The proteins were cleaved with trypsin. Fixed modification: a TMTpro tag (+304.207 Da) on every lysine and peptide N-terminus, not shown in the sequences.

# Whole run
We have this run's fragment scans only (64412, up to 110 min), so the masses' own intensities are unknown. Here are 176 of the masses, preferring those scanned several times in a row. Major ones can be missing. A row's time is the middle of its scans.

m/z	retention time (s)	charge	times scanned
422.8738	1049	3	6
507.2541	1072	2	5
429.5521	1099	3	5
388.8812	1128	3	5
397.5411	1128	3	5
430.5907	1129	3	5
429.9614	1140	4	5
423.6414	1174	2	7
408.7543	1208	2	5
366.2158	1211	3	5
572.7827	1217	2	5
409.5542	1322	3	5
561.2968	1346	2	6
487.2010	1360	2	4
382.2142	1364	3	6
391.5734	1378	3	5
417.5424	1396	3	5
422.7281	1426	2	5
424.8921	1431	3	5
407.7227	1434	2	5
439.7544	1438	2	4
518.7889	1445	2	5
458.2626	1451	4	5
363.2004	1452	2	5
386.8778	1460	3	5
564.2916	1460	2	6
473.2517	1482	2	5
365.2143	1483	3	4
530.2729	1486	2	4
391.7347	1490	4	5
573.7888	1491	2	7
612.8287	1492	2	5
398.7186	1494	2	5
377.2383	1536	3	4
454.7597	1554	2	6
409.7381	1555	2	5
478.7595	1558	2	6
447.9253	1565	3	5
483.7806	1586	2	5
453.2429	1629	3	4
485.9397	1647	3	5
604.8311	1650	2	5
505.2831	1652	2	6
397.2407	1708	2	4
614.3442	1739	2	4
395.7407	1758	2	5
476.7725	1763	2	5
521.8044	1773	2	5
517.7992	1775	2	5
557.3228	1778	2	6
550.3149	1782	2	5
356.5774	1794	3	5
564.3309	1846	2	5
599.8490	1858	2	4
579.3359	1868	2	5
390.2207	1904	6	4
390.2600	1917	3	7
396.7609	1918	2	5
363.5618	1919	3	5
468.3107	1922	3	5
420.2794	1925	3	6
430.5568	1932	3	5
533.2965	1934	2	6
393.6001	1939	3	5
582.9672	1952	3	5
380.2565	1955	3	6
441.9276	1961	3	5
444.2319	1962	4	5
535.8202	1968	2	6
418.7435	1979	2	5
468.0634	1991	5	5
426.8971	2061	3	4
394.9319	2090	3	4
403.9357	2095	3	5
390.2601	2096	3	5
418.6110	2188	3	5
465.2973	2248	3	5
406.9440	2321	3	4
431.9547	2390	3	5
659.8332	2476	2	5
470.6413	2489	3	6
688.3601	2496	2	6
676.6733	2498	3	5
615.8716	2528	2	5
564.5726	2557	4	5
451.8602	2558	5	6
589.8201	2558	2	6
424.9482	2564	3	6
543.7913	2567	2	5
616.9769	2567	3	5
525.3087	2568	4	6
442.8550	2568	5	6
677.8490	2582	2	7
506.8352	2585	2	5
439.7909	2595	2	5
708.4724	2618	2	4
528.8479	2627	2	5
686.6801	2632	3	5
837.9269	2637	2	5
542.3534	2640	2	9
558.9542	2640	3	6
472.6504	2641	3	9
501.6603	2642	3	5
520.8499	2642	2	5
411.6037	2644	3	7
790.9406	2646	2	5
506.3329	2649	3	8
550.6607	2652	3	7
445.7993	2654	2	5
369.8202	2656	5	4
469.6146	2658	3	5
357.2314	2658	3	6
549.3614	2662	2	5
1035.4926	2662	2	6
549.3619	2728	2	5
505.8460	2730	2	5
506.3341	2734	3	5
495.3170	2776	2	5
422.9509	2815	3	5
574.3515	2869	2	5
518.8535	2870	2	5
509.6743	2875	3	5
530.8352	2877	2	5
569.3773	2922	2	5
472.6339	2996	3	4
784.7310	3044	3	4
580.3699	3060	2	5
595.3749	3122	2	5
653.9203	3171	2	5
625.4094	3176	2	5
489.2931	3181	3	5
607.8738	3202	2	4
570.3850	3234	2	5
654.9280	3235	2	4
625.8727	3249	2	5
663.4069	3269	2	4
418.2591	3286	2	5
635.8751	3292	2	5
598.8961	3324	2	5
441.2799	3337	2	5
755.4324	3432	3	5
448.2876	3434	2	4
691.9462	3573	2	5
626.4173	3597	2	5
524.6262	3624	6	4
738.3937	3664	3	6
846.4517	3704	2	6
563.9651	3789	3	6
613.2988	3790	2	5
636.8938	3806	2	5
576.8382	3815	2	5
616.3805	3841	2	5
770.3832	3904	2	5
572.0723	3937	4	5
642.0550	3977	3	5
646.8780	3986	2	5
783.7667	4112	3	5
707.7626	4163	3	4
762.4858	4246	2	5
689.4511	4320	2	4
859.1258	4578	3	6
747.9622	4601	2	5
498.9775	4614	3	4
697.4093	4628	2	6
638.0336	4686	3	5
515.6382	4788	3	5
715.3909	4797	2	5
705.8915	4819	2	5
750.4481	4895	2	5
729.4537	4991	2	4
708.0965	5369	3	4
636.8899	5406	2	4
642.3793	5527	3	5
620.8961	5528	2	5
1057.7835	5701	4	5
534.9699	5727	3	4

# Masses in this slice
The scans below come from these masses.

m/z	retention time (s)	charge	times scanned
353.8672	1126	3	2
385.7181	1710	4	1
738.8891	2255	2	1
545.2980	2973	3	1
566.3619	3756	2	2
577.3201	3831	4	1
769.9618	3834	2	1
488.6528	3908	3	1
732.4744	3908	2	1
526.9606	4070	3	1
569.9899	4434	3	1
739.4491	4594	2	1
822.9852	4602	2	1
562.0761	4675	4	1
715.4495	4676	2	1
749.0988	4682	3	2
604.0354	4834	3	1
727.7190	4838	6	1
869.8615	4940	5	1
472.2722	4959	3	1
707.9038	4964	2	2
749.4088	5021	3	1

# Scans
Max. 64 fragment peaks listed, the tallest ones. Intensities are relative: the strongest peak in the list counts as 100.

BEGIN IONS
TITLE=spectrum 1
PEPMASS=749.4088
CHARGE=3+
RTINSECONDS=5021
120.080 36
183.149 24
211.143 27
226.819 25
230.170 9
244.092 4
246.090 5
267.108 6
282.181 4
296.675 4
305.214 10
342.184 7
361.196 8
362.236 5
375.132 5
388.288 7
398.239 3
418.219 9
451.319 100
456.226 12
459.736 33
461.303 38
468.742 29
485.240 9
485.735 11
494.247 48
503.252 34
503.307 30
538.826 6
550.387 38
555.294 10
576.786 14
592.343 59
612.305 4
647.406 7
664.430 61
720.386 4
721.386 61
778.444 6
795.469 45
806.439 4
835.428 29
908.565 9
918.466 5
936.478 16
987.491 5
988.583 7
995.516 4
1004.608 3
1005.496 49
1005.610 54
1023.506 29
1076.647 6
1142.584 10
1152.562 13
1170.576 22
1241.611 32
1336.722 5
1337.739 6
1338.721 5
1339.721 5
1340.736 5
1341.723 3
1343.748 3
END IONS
Leading candidate: GVMENTSFAPLMNVK
Estimated probability: 99%
Fragment assignments: 451.319 (y1) | 550.387 (y2) | 664.430 (y3) | 795.469 (y4) | 398.239 (y4 2+) | 1005.610 (y6) | 503.307 (y6 2+) | 1076.647 (y7) | 538.826 (y7 2+) | 362.236 (b1) | 461.303 (b2) | 592.343 (b3) | 721.386 (b4) | 835.428 (b5) | 936.478 (b6) | 1023.506 (b7) | 1170.576 (b8) | 1241.611 (b9) | 647.406 (y3-NH3) | 778.444 (y4-NH3) | 988.583 (y6-NH3) | 918.466 (b6-H2O) | 1005.496 (b7-H2O) | 1152.562 (b8-H2O) | 995.516 (a7) | 1142.584 (a8) | 183.149 (internal-PL-CO) | 211.143 (internal-PL) | 244.092 (internal-EN) | 246.090 (internal-MN) | 282.181 (internal-APL) | 342.184 (internal-PLM) | 375.132 (internal-MEN) | 456.226 (internal-PLMN) | 555.294 (internal-PLMNV) | 120.080 (immonium F) | 305.214 (tag ion)

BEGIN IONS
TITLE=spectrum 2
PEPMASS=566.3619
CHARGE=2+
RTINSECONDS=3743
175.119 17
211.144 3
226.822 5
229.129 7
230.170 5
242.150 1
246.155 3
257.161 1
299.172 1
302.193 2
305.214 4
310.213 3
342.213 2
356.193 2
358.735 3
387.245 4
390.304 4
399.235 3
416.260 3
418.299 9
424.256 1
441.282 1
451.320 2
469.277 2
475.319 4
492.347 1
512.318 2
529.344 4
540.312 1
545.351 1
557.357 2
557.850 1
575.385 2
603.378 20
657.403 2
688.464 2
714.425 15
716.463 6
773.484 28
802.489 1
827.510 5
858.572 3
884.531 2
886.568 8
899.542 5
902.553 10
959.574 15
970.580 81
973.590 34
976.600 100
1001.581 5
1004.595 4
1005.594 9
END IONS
Leading candidate: LGQLGIAR
Estimated probability: 98%
Fragment assignments: 175.119 (y1) | 246.155 (y2) | 416.260 (y4) | 529.344 (y5) | 657.403 (y6) | 714.425 (y7) | 418.299 (b1) | 475.319 (b2) | 603.378 (b3) | 716.463 (b4) | 773.484 (b5) | 886.568 (b6) | 229.129 (y2-NH3) | 342.213 (y3-NH3) | 399.235 (y4-NH3) | 512.318 (y5-NH3) | 390.304 (a1) | 575.385 (a3) | 688.464 (a4) | 858.572 (a6) | 557.357 (precursor-H2O 2+) | 557.850 (precursor-NH3 2+) | 242.150 (internal-GIA) | 299.172 (internal-GQL) | 356.193 (internal-GQLG) | 305.214 (tag ion)

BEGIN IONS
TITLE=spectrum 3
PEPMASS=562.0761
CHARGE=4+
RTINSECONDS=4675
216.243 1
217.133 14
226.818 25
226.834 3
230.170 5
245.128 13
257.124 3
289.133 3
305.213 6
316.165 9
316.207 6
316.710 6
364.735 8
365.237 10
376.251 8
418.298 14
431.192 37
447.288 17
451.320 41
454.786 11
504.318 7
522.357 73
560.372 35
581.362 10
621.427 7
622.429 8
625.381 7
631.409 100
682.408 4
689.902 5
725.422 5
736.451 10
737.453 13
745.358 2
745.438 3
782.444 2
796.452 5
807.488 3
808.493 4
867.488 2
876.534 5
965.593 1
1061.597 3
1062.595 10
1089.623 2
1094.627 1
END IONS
Leading candidate: IYTNAEELVGKPFR
Estimated probability: 90%
Fragment assignments: 454.786 (y5 2+) | 504.318 (y6 2+) | 625.381 (y8 2+) | 689.902 (y9 2+) | 725.422 (y10 2+) | 782.444 (y11 2+) | 418.298 (b1) | 581.362 (b2) | 682.408 (b3) | 796.452 (b4) | 867.488 (b5) | 305.213 (tag ion)
Further peaks fit a co-eluting peptide: AALAPFADVAK/3 at m/z 561.34, with 447.288 (b2) | 451.320 (y1) | 522.357 (y2) | 560.372 (b3) | 621.427 (y3) | 631.409 (b4) | 736.451 (y4) | 807.488 (y5) | 1061.597 (b8)

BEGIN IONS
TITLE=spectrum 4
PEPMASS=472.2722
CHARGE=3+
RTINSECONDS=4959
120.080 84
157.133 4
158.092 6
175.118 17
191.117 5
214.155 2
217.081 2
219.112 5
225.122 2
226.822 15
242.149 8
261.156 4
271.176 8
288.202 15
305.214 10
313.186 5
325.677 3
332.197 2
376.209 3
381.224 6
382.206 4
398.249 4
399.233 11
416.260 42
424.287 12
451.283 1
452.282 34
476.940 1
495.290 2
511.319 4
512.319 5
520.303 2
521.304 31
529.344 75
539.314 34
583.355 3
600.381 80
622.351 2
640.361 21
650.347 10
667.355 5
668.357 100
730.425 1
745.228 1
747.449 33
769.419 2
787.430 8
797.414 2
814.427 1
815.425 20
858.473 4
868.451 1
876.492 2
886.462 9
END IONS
Leading candidate: FSEFALQLR
Estimated probability: 99%
Fragment assignments: 175.118 (y1) | 288.202 (y2) | 416.260 (y3) | 529.344 (y4) | 600.381 (y5) | 747.449 (y6) | 876.492 (y7) | 452.282 (b1) | 539.314 (b2) | 668.357 (b3) | 815.425 (b4) | 886.462 (b5) | 158.092 (y1-NH3) | 271.176 (y2-NH3) | 398.249 (y3-H2O) | 399.233 (y3-NH3) | 512.319 (y4-NH3) | 583.355 (y5-NH3) | 730.425 (y6-NH3) | 858.473 (y7-H2O) | 521.304 (b2-H2O) | 650.347 (b3-H2O) | 797.414 (b4-H2O) | 868.451 (b5-H2O) | 424.287 (a1) | 511.319 (a2) | 640.361 (a3) | 787.430 (a4) | 191.117 (internal-FA-CO) | 214.155 (internal-LQ-CO) | 217.081 (internal-SE) | 219.112 (internal-FA) | 242.149 (internal-LQ) | 313.186 (internal-ALQ) | 332.197 (internal-FAL) | 120.080 (immonium F) | 305.214 (tag ion)

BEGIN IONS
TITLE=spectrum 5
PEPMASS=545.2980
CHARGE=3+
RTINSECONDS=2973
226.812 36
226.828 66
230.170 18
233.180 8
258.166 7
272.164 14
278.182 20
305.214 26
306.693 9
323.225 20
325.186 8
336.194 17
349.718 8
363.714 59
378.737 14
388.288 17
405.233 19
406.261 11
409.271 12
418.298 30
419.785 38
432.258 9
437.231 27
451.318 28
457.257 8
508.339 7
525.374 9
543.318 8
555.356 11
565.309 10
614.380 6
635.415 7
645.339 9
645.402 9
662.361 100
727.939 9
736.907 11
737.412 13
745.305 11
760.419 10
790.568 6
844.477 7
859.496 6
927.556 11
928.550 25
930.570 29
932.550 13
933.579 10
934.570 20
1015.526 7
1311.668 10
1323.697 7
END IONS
Leading candidate: LHGNM(+15.99)VPLNYR
Estimated probability: 99%
Fragment assignments: 565.309 (y4) | 662.361 (y5) | 418.298 (b1) | 555.356 (b2) | 278.182 (b2 2+) | 306.693 (b3 2+) | 363.714 (b4 2+) | 437.231 (b5 2+) | 645.339 (y5-NH3) | 1015.526 (y9-CH4SO) | 325.186 (internal-PLN) | 305.214 (tag ion)

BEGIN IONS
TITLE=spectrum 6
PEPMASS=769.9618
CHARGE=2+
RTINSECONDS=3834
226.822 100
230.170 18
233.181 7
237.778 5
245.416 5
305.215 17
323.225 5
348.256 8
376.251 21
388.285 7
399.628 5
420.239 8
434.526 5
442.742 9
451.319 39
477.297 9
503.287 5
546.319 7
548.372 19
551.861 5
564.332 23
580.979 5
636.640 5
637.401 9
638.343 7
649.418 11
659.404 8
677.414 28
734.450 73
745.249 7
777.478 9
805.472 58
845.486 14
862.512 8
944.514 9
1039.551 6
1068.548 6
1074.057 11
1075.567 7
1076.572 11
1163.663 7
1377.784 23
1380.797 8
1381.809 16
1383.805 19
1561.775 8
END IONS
Leading candidate: ATSIQPWK
Estimated probability: 99%
Fragment assignments: 451.319 (y1) | 637.401 (y2) | 734.450 (y3) | 862.512 (y4) | 1163.663 (y7) | 376.251 (b1) | 477.297 (b2) | 564.332 (b3) | 677.414 (b4) | 805.472 (b5) | 845.486 (y4-NH3) | 546.319 (b3-H2O) | 659.404 (b4-H2O) | 348.256 (a1) | 649.418 (a4) | 777.478 (a5) | 305.215 (tag ion)

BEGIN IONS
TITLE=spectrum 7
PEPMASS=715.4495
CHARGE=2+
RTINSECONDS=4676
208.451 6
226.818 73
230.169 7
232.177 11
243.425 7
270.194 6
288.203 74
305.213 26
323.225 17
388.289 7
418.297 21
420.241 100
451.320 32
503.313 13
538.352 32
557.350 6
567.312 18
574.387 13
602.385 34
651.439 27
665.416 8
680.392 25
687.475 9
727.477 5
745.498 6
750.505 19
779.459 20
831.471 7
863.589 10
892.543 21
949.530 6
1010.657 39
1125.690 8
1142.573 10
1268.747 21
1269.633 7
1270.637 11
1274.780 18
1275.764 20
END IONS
Leading candidate: IDFVLSK
Estimated probability: 98%
Fragment assignments: 451.320 (y1) | 538.352 (y2) | 651.439 (y3) | 750.505 (y4) | 418.297 (b1) | 680.392 (b3) | 779.459 (b4) | 892.543 (b5) | 305.213 (tag ion)

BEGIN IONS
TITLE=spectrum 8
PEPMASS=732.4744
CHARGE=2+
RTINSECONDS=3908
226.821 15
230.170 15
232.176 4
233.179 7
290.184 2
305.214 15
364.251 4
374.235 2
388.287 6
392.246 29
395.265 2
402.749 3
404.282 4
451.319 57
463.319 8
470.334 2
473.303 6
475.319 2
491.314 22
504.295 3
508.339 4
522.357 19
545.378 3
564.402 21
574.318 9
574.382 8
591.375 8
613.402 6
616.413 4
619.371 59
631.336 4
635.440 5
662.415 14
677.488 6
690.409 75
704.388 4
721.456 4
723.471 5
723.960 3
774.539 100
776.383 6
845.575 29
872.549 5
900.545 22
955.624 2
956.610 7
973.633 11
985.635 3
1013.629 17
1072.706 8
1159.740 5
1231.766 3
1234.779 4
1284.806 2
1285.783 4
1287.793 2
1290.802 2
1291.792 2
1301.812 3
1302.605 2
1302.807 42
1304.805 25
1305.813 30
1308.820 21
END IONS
Leading candidate: SVQAPLLK
Estimated probability: 99%
Fragment assignments: 451.319 (y1) | 564.402 (y2) | 677.488 (y3) | 774.539 (y4) | 845.575 (y5) | 973.633 (y6) | 1072.706 (y7) | 392.246 (b1) | 491.314 (b2) | 619.371 (b3) | 690.409 (b4) | 900.545 (b6) | 1013.629 (b7) | 956.610 (y6-NH3) | 473.303 (b2-H2O) | 364.251 (a1) | 463.319 (a2) | 591.375 (a3) | 662.415 (a4) | 872.549 (a6) | 985.635 (a7) | 723.471 (precursor-H2O 2+) | 723.960 (precursor-NH3 2+) | 395.265 (internal-APLL) | 305.214 (tag ion)

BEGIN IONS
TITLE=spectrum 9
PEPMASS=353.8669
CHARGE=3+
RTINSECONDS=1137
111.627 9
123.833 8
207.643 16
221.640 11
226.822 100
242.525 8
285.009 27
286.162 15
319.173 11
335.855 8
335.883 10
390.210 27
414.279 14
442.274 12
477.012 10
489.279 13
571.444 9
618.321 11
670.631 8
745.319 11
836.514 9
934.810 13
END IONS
Leading candidate: HEVASGR
Estimated probability: 98%
Fragment assignments: 319.173 (y3) | 390.210 (y4) | 489.279 (y5) | 618.321 (y6) | 442.274 (b1) | 221.640 (b1 2+) | 286.162 (b2 2+) | 414.279 (a1)

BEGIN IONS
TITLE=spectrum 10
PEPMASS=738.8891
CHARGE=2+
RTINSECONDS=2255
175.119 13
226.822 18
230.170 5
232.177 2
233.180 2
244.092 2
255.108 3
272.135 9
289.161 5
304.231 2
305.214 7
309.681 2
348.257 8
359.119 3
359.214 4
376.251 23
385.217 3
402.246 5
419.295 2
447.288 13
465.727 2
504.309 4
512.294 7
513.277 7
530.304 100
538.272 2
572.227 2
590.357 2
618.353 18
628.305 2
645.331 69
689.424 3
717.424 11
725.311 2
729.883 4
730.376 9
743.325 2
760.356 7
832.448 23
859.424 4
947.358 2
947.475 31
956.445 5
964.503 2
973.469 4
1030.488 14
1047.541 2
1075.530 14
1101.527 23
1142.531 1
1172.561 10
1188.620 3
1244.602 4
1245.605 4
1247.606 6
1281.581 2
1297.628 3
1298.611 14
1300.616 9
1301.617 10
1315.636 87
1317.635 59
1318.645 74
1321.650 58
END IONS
Leading candidate: AAGNVDDQINR
Estimated probability: 99%
Fragment assignments: 175.119 (y1) | 289.161 (y2) | 402.246 (y3) | 530.304 (y4) | 645.331 (y5) | 760.356 (y6) | 859.424 (y7) | 973.469 (y8) | 1030.488 (y9) | 1101.527 (y10) | 376.251 (b1) | 447.288 (b2) | 504.309 (b3) | 618.353 (b4) | 717.424 (b5) | 832.448 (b6) | 947.475 (b7) | 1075.530 (b8) | 1188.620 (b9) | 272.135 (y2-NH3) | 385.217 (y3-NH3) | 512.294 (y4-H2O) | 513.277 (y4-NH3) | 628.305 (y5-NH3) | 743.325 (y6-NH3) | 956.445 (y8-NH3) | 348.257 (a1) | 419.295 (a2) | 590.357 (a4) | 689.424 (a5) | 1047.541 (a8) | 729.883 (precursor-H2O 2+) | 730.376 (precursor-NH3 2+) | 244.092 (internal-DQ) | 359.119 (internal-DDQ) | 305.214 (tag ion)

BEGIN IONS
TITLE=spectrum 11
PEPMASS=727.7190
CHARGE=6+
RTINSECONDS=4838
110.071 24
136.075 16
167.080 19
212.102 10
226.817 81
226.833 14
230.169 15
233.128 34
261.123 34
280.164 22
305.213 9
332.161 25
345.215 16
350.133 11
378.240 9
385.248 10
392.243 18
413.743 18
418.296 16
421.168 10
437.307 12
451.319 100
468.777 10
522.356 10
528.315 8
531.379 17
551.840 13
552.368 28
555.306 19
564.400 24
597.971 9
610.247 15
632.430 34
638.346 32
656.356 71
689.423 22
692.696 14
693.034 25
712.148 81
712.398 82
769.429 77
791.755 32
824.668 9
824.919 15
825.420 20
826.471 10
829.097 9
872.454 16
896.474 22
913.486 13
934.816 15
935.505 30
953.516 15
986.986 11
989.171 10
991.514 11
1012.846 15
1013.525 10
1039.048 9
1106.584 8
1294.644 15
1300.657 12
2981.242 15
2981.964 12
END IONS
Leading candidate: SYTLPSLPYAYDALEPHFDKQTM(+15.99)EIHHTK
Estimated probability: 90%
Fragment assignments: 451.319 (y1) | 552.368 (y2) | 689.423 (y3) | 345.215 (y3 2+) | 826.471 (y4) | 413.743 (y4 2+) | 791.755 (y14 3+) | 872.454 (y16 3+) | 392.243 (b1) | 555.306 (b2) | 656.356 (b3) | 769.429 (b4) | 953.516 (b6) | 638.346 (b3-H2O) | 935.505 (b6-H2O) | 332.161 (internal-PYA) | 350.133 (internal-AYD) | 421.168 (internal-AYDA) | 610.247 (internal-PYAYD) | 110.071 (immonium H) | 136.075 (immonium Y) | 305.213 (tag ion)

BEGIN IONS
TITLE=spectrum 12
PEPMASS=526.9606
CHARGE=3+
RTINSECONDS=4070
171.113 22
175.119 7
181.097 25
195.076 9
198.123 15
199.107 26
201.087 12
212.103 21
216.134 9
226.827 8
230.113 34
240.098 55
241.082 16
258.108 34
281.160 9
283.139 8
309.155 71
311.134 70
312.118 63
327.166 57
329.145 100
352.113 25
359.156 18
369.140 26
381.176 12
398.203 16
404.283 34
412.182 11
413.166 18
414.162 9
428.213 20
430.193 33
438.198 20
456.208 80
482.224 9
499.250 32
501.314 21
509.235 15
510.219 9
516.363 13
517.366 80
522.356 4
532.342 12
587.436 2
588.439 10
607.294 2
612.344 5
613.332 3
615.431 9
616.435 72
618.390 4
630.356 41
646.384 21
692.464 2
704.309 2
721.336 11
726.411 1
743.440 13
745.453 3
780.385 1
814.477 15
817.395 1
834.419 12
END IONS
Leading candidate: LNNVLNNNFGR
Estimated probability: 90%
Fragment assignments: 175.119 (y1) | 607.294 (y5) | 721.336 (y6) | 834.419 (y7) | 532.342 (b2) | 646.384 (b3) | 745.453 (b4) | 704.309 (y6-NH3) | 817.395 (y7-NH3) | 618.390 (a3)

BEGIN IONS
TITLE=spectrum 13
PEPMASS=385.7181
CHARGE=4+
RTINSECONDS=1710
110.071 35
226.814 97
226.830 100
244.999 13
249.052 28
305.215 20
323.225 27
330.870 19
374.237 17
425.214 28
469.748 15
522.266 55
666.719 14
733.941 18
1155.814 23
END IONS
Leading candidate: no peptide assigned

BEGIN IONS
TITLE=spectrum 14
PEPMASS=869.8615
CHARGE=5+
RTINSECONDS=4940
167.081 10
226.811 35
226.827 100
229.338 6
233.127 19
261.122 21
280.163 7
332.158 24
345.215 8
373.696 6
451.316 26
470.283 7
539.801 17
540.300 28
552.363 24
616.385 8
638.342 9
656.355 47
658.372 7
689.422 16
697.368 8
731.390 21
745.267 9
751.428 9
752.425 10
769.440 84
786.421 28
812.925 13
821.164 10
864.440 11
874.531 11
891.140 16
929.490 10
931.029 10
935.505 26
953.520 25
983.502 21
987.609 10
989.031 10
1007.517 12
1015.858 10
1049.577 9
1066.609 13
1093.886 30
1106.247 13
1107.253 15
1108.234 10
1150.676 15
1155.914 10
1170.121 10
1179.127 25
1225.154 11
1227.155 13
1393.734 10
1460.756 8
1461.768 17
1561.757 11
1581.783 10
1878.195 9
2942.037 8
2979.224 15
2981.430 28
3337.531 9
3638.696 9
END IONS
Against scan 11, this peptide measures about 16.00 Da lighter. The peaks in common include that scan's b3, b4, b6, y1, y2, y3 and y3 2+. Shifted by that mass, divided by the ion's charge: that scan's y14 3+ to 786.421.
Leading candidate: SYTLPSLPYAYDALEPHFDKQTMEIHHTK
Estimated probability: 90%
Fragment assignments: 451.316 (y1) | 552.363 (y2) | 689.422 (y3) | 345.215 (y3 2+) | 470.283 (y5 2+) | 931.029 (y10 2+) | 1179.127 (y14 2+) | 786.421 (y14 3+) | 983.502 (y19 3+) | 1093.886 (y22 3+) | 656.355 (b3) | 769.440 (b4) | 953.520 (b6) | 1066.609 (b7) | 1015.858 (b21 3+) | 1170.121 (y14-H2O 2+) | 638.342 (b3-H2O) | 751.428 (b4-H2O) | 935.505 (b6-H2O) | 332.158 (internal-PYA)

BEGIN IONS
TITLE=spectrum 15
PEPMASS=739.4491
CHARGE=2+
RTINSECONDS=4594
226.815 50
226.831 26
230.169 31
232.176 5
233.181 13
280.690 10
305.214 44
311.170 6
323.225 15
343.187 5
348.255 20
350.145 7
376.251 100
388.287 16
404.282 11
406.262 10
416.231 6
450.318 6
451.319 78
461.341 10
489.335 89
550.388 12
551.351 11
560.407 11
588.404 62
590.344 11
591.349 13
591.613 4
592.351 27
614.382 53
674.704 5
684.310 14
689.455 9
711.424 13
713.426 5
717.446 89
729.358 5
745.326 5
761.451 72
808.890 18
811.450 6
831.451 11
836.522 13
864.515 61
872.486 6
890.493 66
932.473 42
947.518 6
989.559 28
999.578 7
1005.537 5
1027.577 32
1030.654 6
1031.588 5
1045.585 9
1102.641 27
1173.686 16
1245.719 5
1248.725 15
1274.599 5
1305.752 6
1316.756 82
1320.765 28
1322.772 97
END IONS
Leading candidate: ALVEFYK
Estimated probability: 99%
Fragment assignments: 451.319 (y1) | 614.382 (y2) | 761.451 (y3) | 890.493 (y4) | 989.559 (y5) | 1102.641 (y6) | 376.251 (b1) | 489.335 (b2) | 588.404 (b3) | 717.446 (b4) | 864.515 (b5) | 1027.577 (b6) | 872.486 (y4-H2O) | 348.255 (a1) | 461.341 (a2) | 560.407 (a3) | 689.455 (a4) | 836.522 (a5) | 999.578 (a6) | 305.214 (tag ion)

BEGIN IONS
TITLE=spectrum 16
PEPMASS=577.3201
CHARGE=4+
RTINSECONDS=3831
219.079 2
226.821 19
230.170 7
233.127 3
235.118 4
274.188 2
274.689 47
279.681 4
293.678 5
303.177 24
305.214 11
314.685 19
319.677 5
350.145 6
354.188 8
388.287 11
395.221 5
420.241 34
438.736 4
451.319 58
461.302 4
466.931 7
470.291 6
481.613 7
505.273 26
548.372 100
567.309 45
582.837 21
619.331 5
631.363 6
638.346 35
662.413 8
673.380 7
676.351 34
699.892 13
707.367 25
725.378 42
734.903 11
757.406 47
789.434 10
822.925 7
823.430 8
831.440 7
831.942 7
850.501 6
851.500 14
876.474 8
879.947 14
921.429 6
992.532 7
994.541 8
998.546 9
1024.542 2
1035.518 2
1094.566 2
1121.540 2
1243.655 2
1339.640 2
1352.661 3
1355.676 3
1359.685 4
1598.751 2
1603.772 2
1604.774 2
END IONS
Leading candidate: DFASLGLRPHDMNPK
Estimated probability: 99%
Fragment assignments: 451.319 (y1) | 548.372 (y2) | 274.689 (y2 2+) | 662.413 (y3) | 734.903 (y10 2+) | 420.241 (b1) | 567.309 (b2) | 638.346 (b3) | 725.378 (b4) | 582.837 (b8 2+) | 631.363 (b9 2+) | 699.892 (b10 2+) | 466.931 (b10 3+) | 757.406 (b11 2+) | 505.273 (b11 3+) | 822.925 (b12 2+) | 879.947 (b13 2+) | 707.367 (b4-H2O) | 235.118 (internal-PH) | 350.145 (internal-PHD) | 305.214 (tag ion) | 823.430 (b12 2+ 13C)

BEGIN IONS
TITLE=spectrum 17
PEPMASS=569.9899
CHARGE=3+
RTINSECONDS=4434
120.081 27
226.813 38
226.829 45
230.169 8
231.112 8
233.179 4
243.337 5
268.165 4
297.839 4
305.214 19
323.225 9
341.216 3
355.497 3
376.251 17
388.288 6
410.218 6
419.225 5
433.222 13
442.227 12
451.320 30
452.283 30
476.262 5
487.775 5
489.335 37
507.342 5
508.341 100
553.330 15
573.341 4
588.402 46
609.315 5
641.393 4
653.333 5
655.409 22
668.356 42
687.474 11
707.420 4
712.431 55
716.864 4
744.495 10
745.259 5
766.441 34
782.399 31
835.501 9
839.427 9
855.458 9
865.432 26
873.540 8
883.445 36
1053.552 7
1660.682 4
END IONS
Leading candidate: FTDNTLGFGK
Estimated probability: 99%
Fragment assignments: 451.320 (y1) | 508.341 (y2) | 655.409 (y3) | 712.431 (y4) | 452.283 (b1) | 553.330 (b2) | 668.356 (b3) | 782.399 (b4) | 883.445 (b5) | 1053.552 (b7) | 865.432 (b5-H2O) | 855.458 (a5) | 120.081 (immonium F) | 305.214 (tag ion)

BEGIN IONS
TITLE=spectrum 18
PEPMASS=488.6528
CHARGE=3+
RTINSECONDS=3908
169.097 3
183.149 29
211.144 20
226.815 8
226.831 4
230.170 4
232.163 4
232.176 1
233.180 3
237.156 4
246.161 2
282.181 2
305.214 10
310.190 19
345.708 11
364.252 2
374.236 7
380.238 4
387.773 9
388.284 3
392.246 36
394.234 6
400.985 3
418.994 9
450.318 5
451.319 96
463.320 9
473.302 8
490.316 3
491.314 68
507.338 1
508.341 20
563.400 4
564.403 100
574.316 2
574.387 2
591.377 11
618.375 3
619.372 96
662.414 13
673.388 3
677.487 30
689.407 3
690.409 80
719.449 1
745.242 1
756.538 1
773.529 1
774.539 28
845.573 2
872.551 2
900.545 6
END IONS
The same neutral mass as scan 8, in a different charge state and at about the same time. The peaks in common include scan 8's b3, b4, b6, y1, y2, y3, y4 and y5.
Leading candidate: SVQAPLLK
Estimated probability: 99%
Fragment assignments: 451.319 (y1) | 564.403 (y2) | 677.487 (y3) | 774.539 (y4) | 387.773 (y4 2+) | 845.573 (y5) | 392.246 (b1) | 491.314 (b2) | 619.372 (b3) | 690.409 (b4) | 900.545 (b6) | 473.302 (b2-H2O) | 673.388 (b4-NH3) | 364.252 (a1) | 463.320 (a2) | 591.377 (a3) | 662.414 (a4) | 872.551 (a6) | 169.097 (internal-AP) | 183.149 (internal-PL-CO) | 211.144 (internal-PL) | 282.181 (internal-APL) | 305.214 (tag ion)

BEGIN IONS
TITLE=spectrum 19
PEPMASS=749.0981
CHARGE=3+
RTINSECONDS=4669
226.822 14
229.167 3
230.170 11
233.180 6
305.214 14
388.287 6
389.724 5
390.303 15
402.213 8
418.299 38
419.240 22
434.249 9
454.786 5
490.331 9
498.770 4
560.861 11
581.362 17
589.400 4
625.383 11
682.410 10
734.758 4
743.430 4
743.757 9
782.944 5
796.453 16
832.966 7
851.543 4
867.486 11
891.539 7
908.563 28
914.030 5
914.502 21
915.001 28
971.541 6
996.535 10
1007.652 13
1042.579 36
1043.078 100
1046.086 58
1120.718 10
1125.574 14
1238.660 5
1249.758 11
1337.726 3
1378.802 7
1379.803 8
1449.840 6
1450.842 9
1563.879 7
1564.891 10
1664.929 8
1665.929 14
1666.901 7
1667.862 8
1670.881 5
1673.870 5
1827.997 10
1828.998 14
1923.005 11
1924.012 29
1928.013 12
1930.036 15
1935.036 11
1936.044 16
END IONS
Same neutral mass as scan 3, at another charge and at about the same time. The peaks in common include that scan's b1, b2, b3, b4, b5, y5 2+ and y8 2+.
Leading candidate: IYTNAEELVGKPFR
Estimated probability: 99%
Fragment assignments: 419.240 (y3) | 851.543 (y4) | 908.563 (y5) | 454.786 (y5 2+) | 1120.718 (y7) | 560.861 (y7 2+) | 1249.758 (y8) | 625.383 (y8 2+) | 1378.802 (y9) | 1449.840 (y10) | 1563.879 (y11) | 1664.929 (y12) | 832.966 (y12 2+) | 1827.997 (y13) | 914.502 (y13 2+) | 418.299 (b1) | 581.362 (b2) | 682.410 (b3) | 796.453 (b4) | 867.486 (b5) | 996.535 (b6) | 1125.574 (b7) | 1238.660 (b8) | 1337.726 (b9) | 914.030 (b11 2+) | 402.213 (y3-NH3) | 891.539 (y5-NH3) | 390.303 (a1) | 743.430 (precursor-NH3 3+) | 589.400 (internal-VGK) | 305.214 (tag ion) | 915.001 (y13 2+ 13C) | 1379.803 (y9 13C) | 1450.842 (y10 13C) | 1564.891 (y11 13C) | 1665.929 (y12 13C) | 1828.998 (y13 13C)

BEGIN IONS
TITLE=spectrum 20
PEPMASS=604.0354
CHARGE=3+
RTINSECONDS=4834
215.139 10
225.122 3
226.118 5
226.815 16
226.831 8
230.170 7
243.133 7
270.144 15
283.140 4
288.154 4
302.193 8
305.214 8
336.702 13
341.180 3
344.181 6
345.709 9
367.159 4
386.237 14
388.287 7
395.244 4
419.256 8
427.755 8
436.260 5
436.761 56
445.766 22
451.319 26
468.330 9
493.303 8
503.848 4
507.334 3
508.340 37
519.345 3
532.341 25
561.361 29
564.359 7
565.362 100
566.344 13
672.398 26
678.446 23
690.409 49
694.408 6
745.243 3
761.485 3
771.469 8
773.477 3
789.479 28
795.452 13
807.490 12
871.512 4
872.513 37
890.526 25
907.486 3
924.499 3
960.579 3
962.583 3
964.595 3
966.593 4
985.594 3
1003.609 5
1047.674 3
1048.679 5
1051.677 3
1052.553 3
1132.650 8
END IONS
Leading candidate: NLASVTLELGGK
Estimated probability: 99%
Fragment assignments: 451.319 (y1) | 508.340 (y2) | 565.362 (y3) | 678.446 (y4) | 807.490 (y5) | 419.256 (b1) | 532.341 (b2) | 690.409 (b4) | 789.479 (b5) | 890.526 (b6) | 1003.609 (b7) | 1132.650 (b8) | 395.244 (y5-H2O 2+) | 672.398 (b4-H2O) | 771.469 (b5-H2O) | 872.513 (b6-H2O) | 985.594 (b7-H2O) | 761.485 (a5) | 215.139 (internal-TL) | 225.122 (internal-LE-H2O) | 243.133 (internal-LE) | 270.144 (internal-SVT-H2O) | 288.154 (internal-SVT) | 344.181 (internal-TLE) | 305.214 (tag ion)

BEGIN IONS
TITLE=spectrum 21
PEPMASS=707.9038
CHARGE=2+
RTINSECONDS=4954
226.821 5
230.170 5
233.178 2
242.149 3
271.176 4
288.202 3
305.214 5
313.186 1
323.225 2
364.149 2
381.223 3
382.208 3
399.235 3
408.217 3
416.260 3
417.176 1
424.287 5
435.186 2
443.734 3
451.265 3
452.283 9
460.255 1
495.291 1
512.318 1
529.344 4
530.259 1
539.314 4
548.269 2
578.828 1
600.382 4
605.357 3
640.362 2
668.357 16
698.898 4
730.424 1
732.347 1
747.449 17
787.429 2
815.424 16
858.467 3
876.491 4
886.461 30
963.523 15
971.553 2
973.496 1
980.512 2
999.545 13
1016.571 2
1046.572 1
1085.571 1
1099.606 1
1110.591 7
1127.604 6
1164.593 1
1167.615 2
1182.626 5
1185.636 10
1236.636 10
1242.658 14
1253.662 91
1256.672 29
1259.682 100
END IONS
The same neutral mass as scan 4, at another charge and at about the same time. Recurring here: scan 4's b4, b5, y2, y3, y4, y5, y6 and y7.
Leading candidate: FSEFALQLR
Estimated probability: 99%
Fragment assignments: 288.202 (y2) | 416.260 (y3) | 529.344 (y4) | 600.382 (y5) | 747.449 (y6) | 876.491 (y7) | 963.523 (y8) | 452.283 (b1) | 539.314 (b2) | 668.357 (b3) | 815.424 (b4) | 886.461 (b5) | 999.545 (b6) | 1127.604 (b7) | 271.176 (y2-NH3) | 399.235 (y3-NH3) | 512.318 (y4-NH3) | 730.424 (y6-NH3) | 424.287 (a1) | 640.362 (a3) | 787.429 (a4) | 858.467 (a5) | 971.553 (a6) | 1099.606 (a7) | 698.898 (precursor-H2O 2+) | 313.186 (internal-ALQ) | 364.149 (internal-SEF) | 435.186 (internal-SEFA) | 460.255 (internal-FALQ) | 305.214 (tag ion)

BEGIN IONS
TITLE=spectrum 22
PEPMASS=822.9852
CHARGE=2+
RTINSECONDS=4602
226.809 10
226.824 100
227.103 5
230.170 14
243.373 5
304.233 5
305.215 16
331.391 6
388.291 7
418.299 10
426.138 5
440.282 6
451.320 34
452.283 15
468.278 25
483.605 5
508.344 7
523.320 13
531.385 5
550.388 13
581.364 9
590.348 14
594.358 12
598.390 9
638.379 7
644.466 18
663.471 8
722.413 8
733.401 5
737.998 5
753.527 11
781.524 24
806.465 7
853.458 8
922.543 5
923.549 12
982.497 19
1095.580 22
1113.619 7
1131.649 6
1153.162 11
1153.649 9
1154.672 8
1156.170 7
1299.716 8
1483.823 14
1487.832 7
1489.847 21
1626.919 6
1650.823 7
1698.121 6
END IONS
Leading candidate: FAAQMELVK
Estimated probability: 99%
Fragment assignments: 451.320 (y1) | 550.388 (y2) | 663.471 (y3) | 923.549 (y5) | 452.283 (b1) | 523.320 (b2) | 594.358 (b3) | 722.413 (b4) | 853.458 (b5) | 982.497 (b6) | 1095.580 (b7) | 305.215 (tag ion)

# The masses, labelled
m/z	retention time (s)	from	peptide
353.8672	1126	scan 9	HEVASGR
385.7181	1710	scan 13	unlabelled
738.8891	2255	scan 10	AAGNVDDQINR
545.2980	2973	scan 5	LHGNM(+15.99)VPLNYR
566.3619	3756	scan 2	LGQLGIAR
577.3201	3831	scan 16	DFASLGLRPHDMNPK
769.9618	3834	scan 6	ATSIQPWK
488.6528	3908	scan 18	SVQAPLLK
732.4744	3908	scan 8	SVQAPLLK
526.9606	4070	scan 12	LNNVLNNNFGR
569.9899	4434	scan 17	FTDNTLGFGK
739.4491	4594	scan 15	ALVEFYK
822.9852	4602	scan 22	FAAQMELVK
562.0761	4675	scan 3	IYTNAEELVGKPFR
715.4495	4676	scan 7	IDFVLSK
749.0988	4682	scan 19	IYTNAEELVGKPFR
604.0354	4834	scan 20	NLASVTLELGGK
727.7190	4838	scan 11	SYTLPSLPYAYDALEPHFDKQTM(+15.99)EIHHTK
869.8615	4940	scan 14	SYTLPSLPYAYDALEPHFDKQTMEIHHTK
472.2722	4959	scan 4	FSEFALQLR
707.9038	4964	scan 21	FSEFALQLR
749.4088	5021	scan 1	GVMENTSFAPLMNVK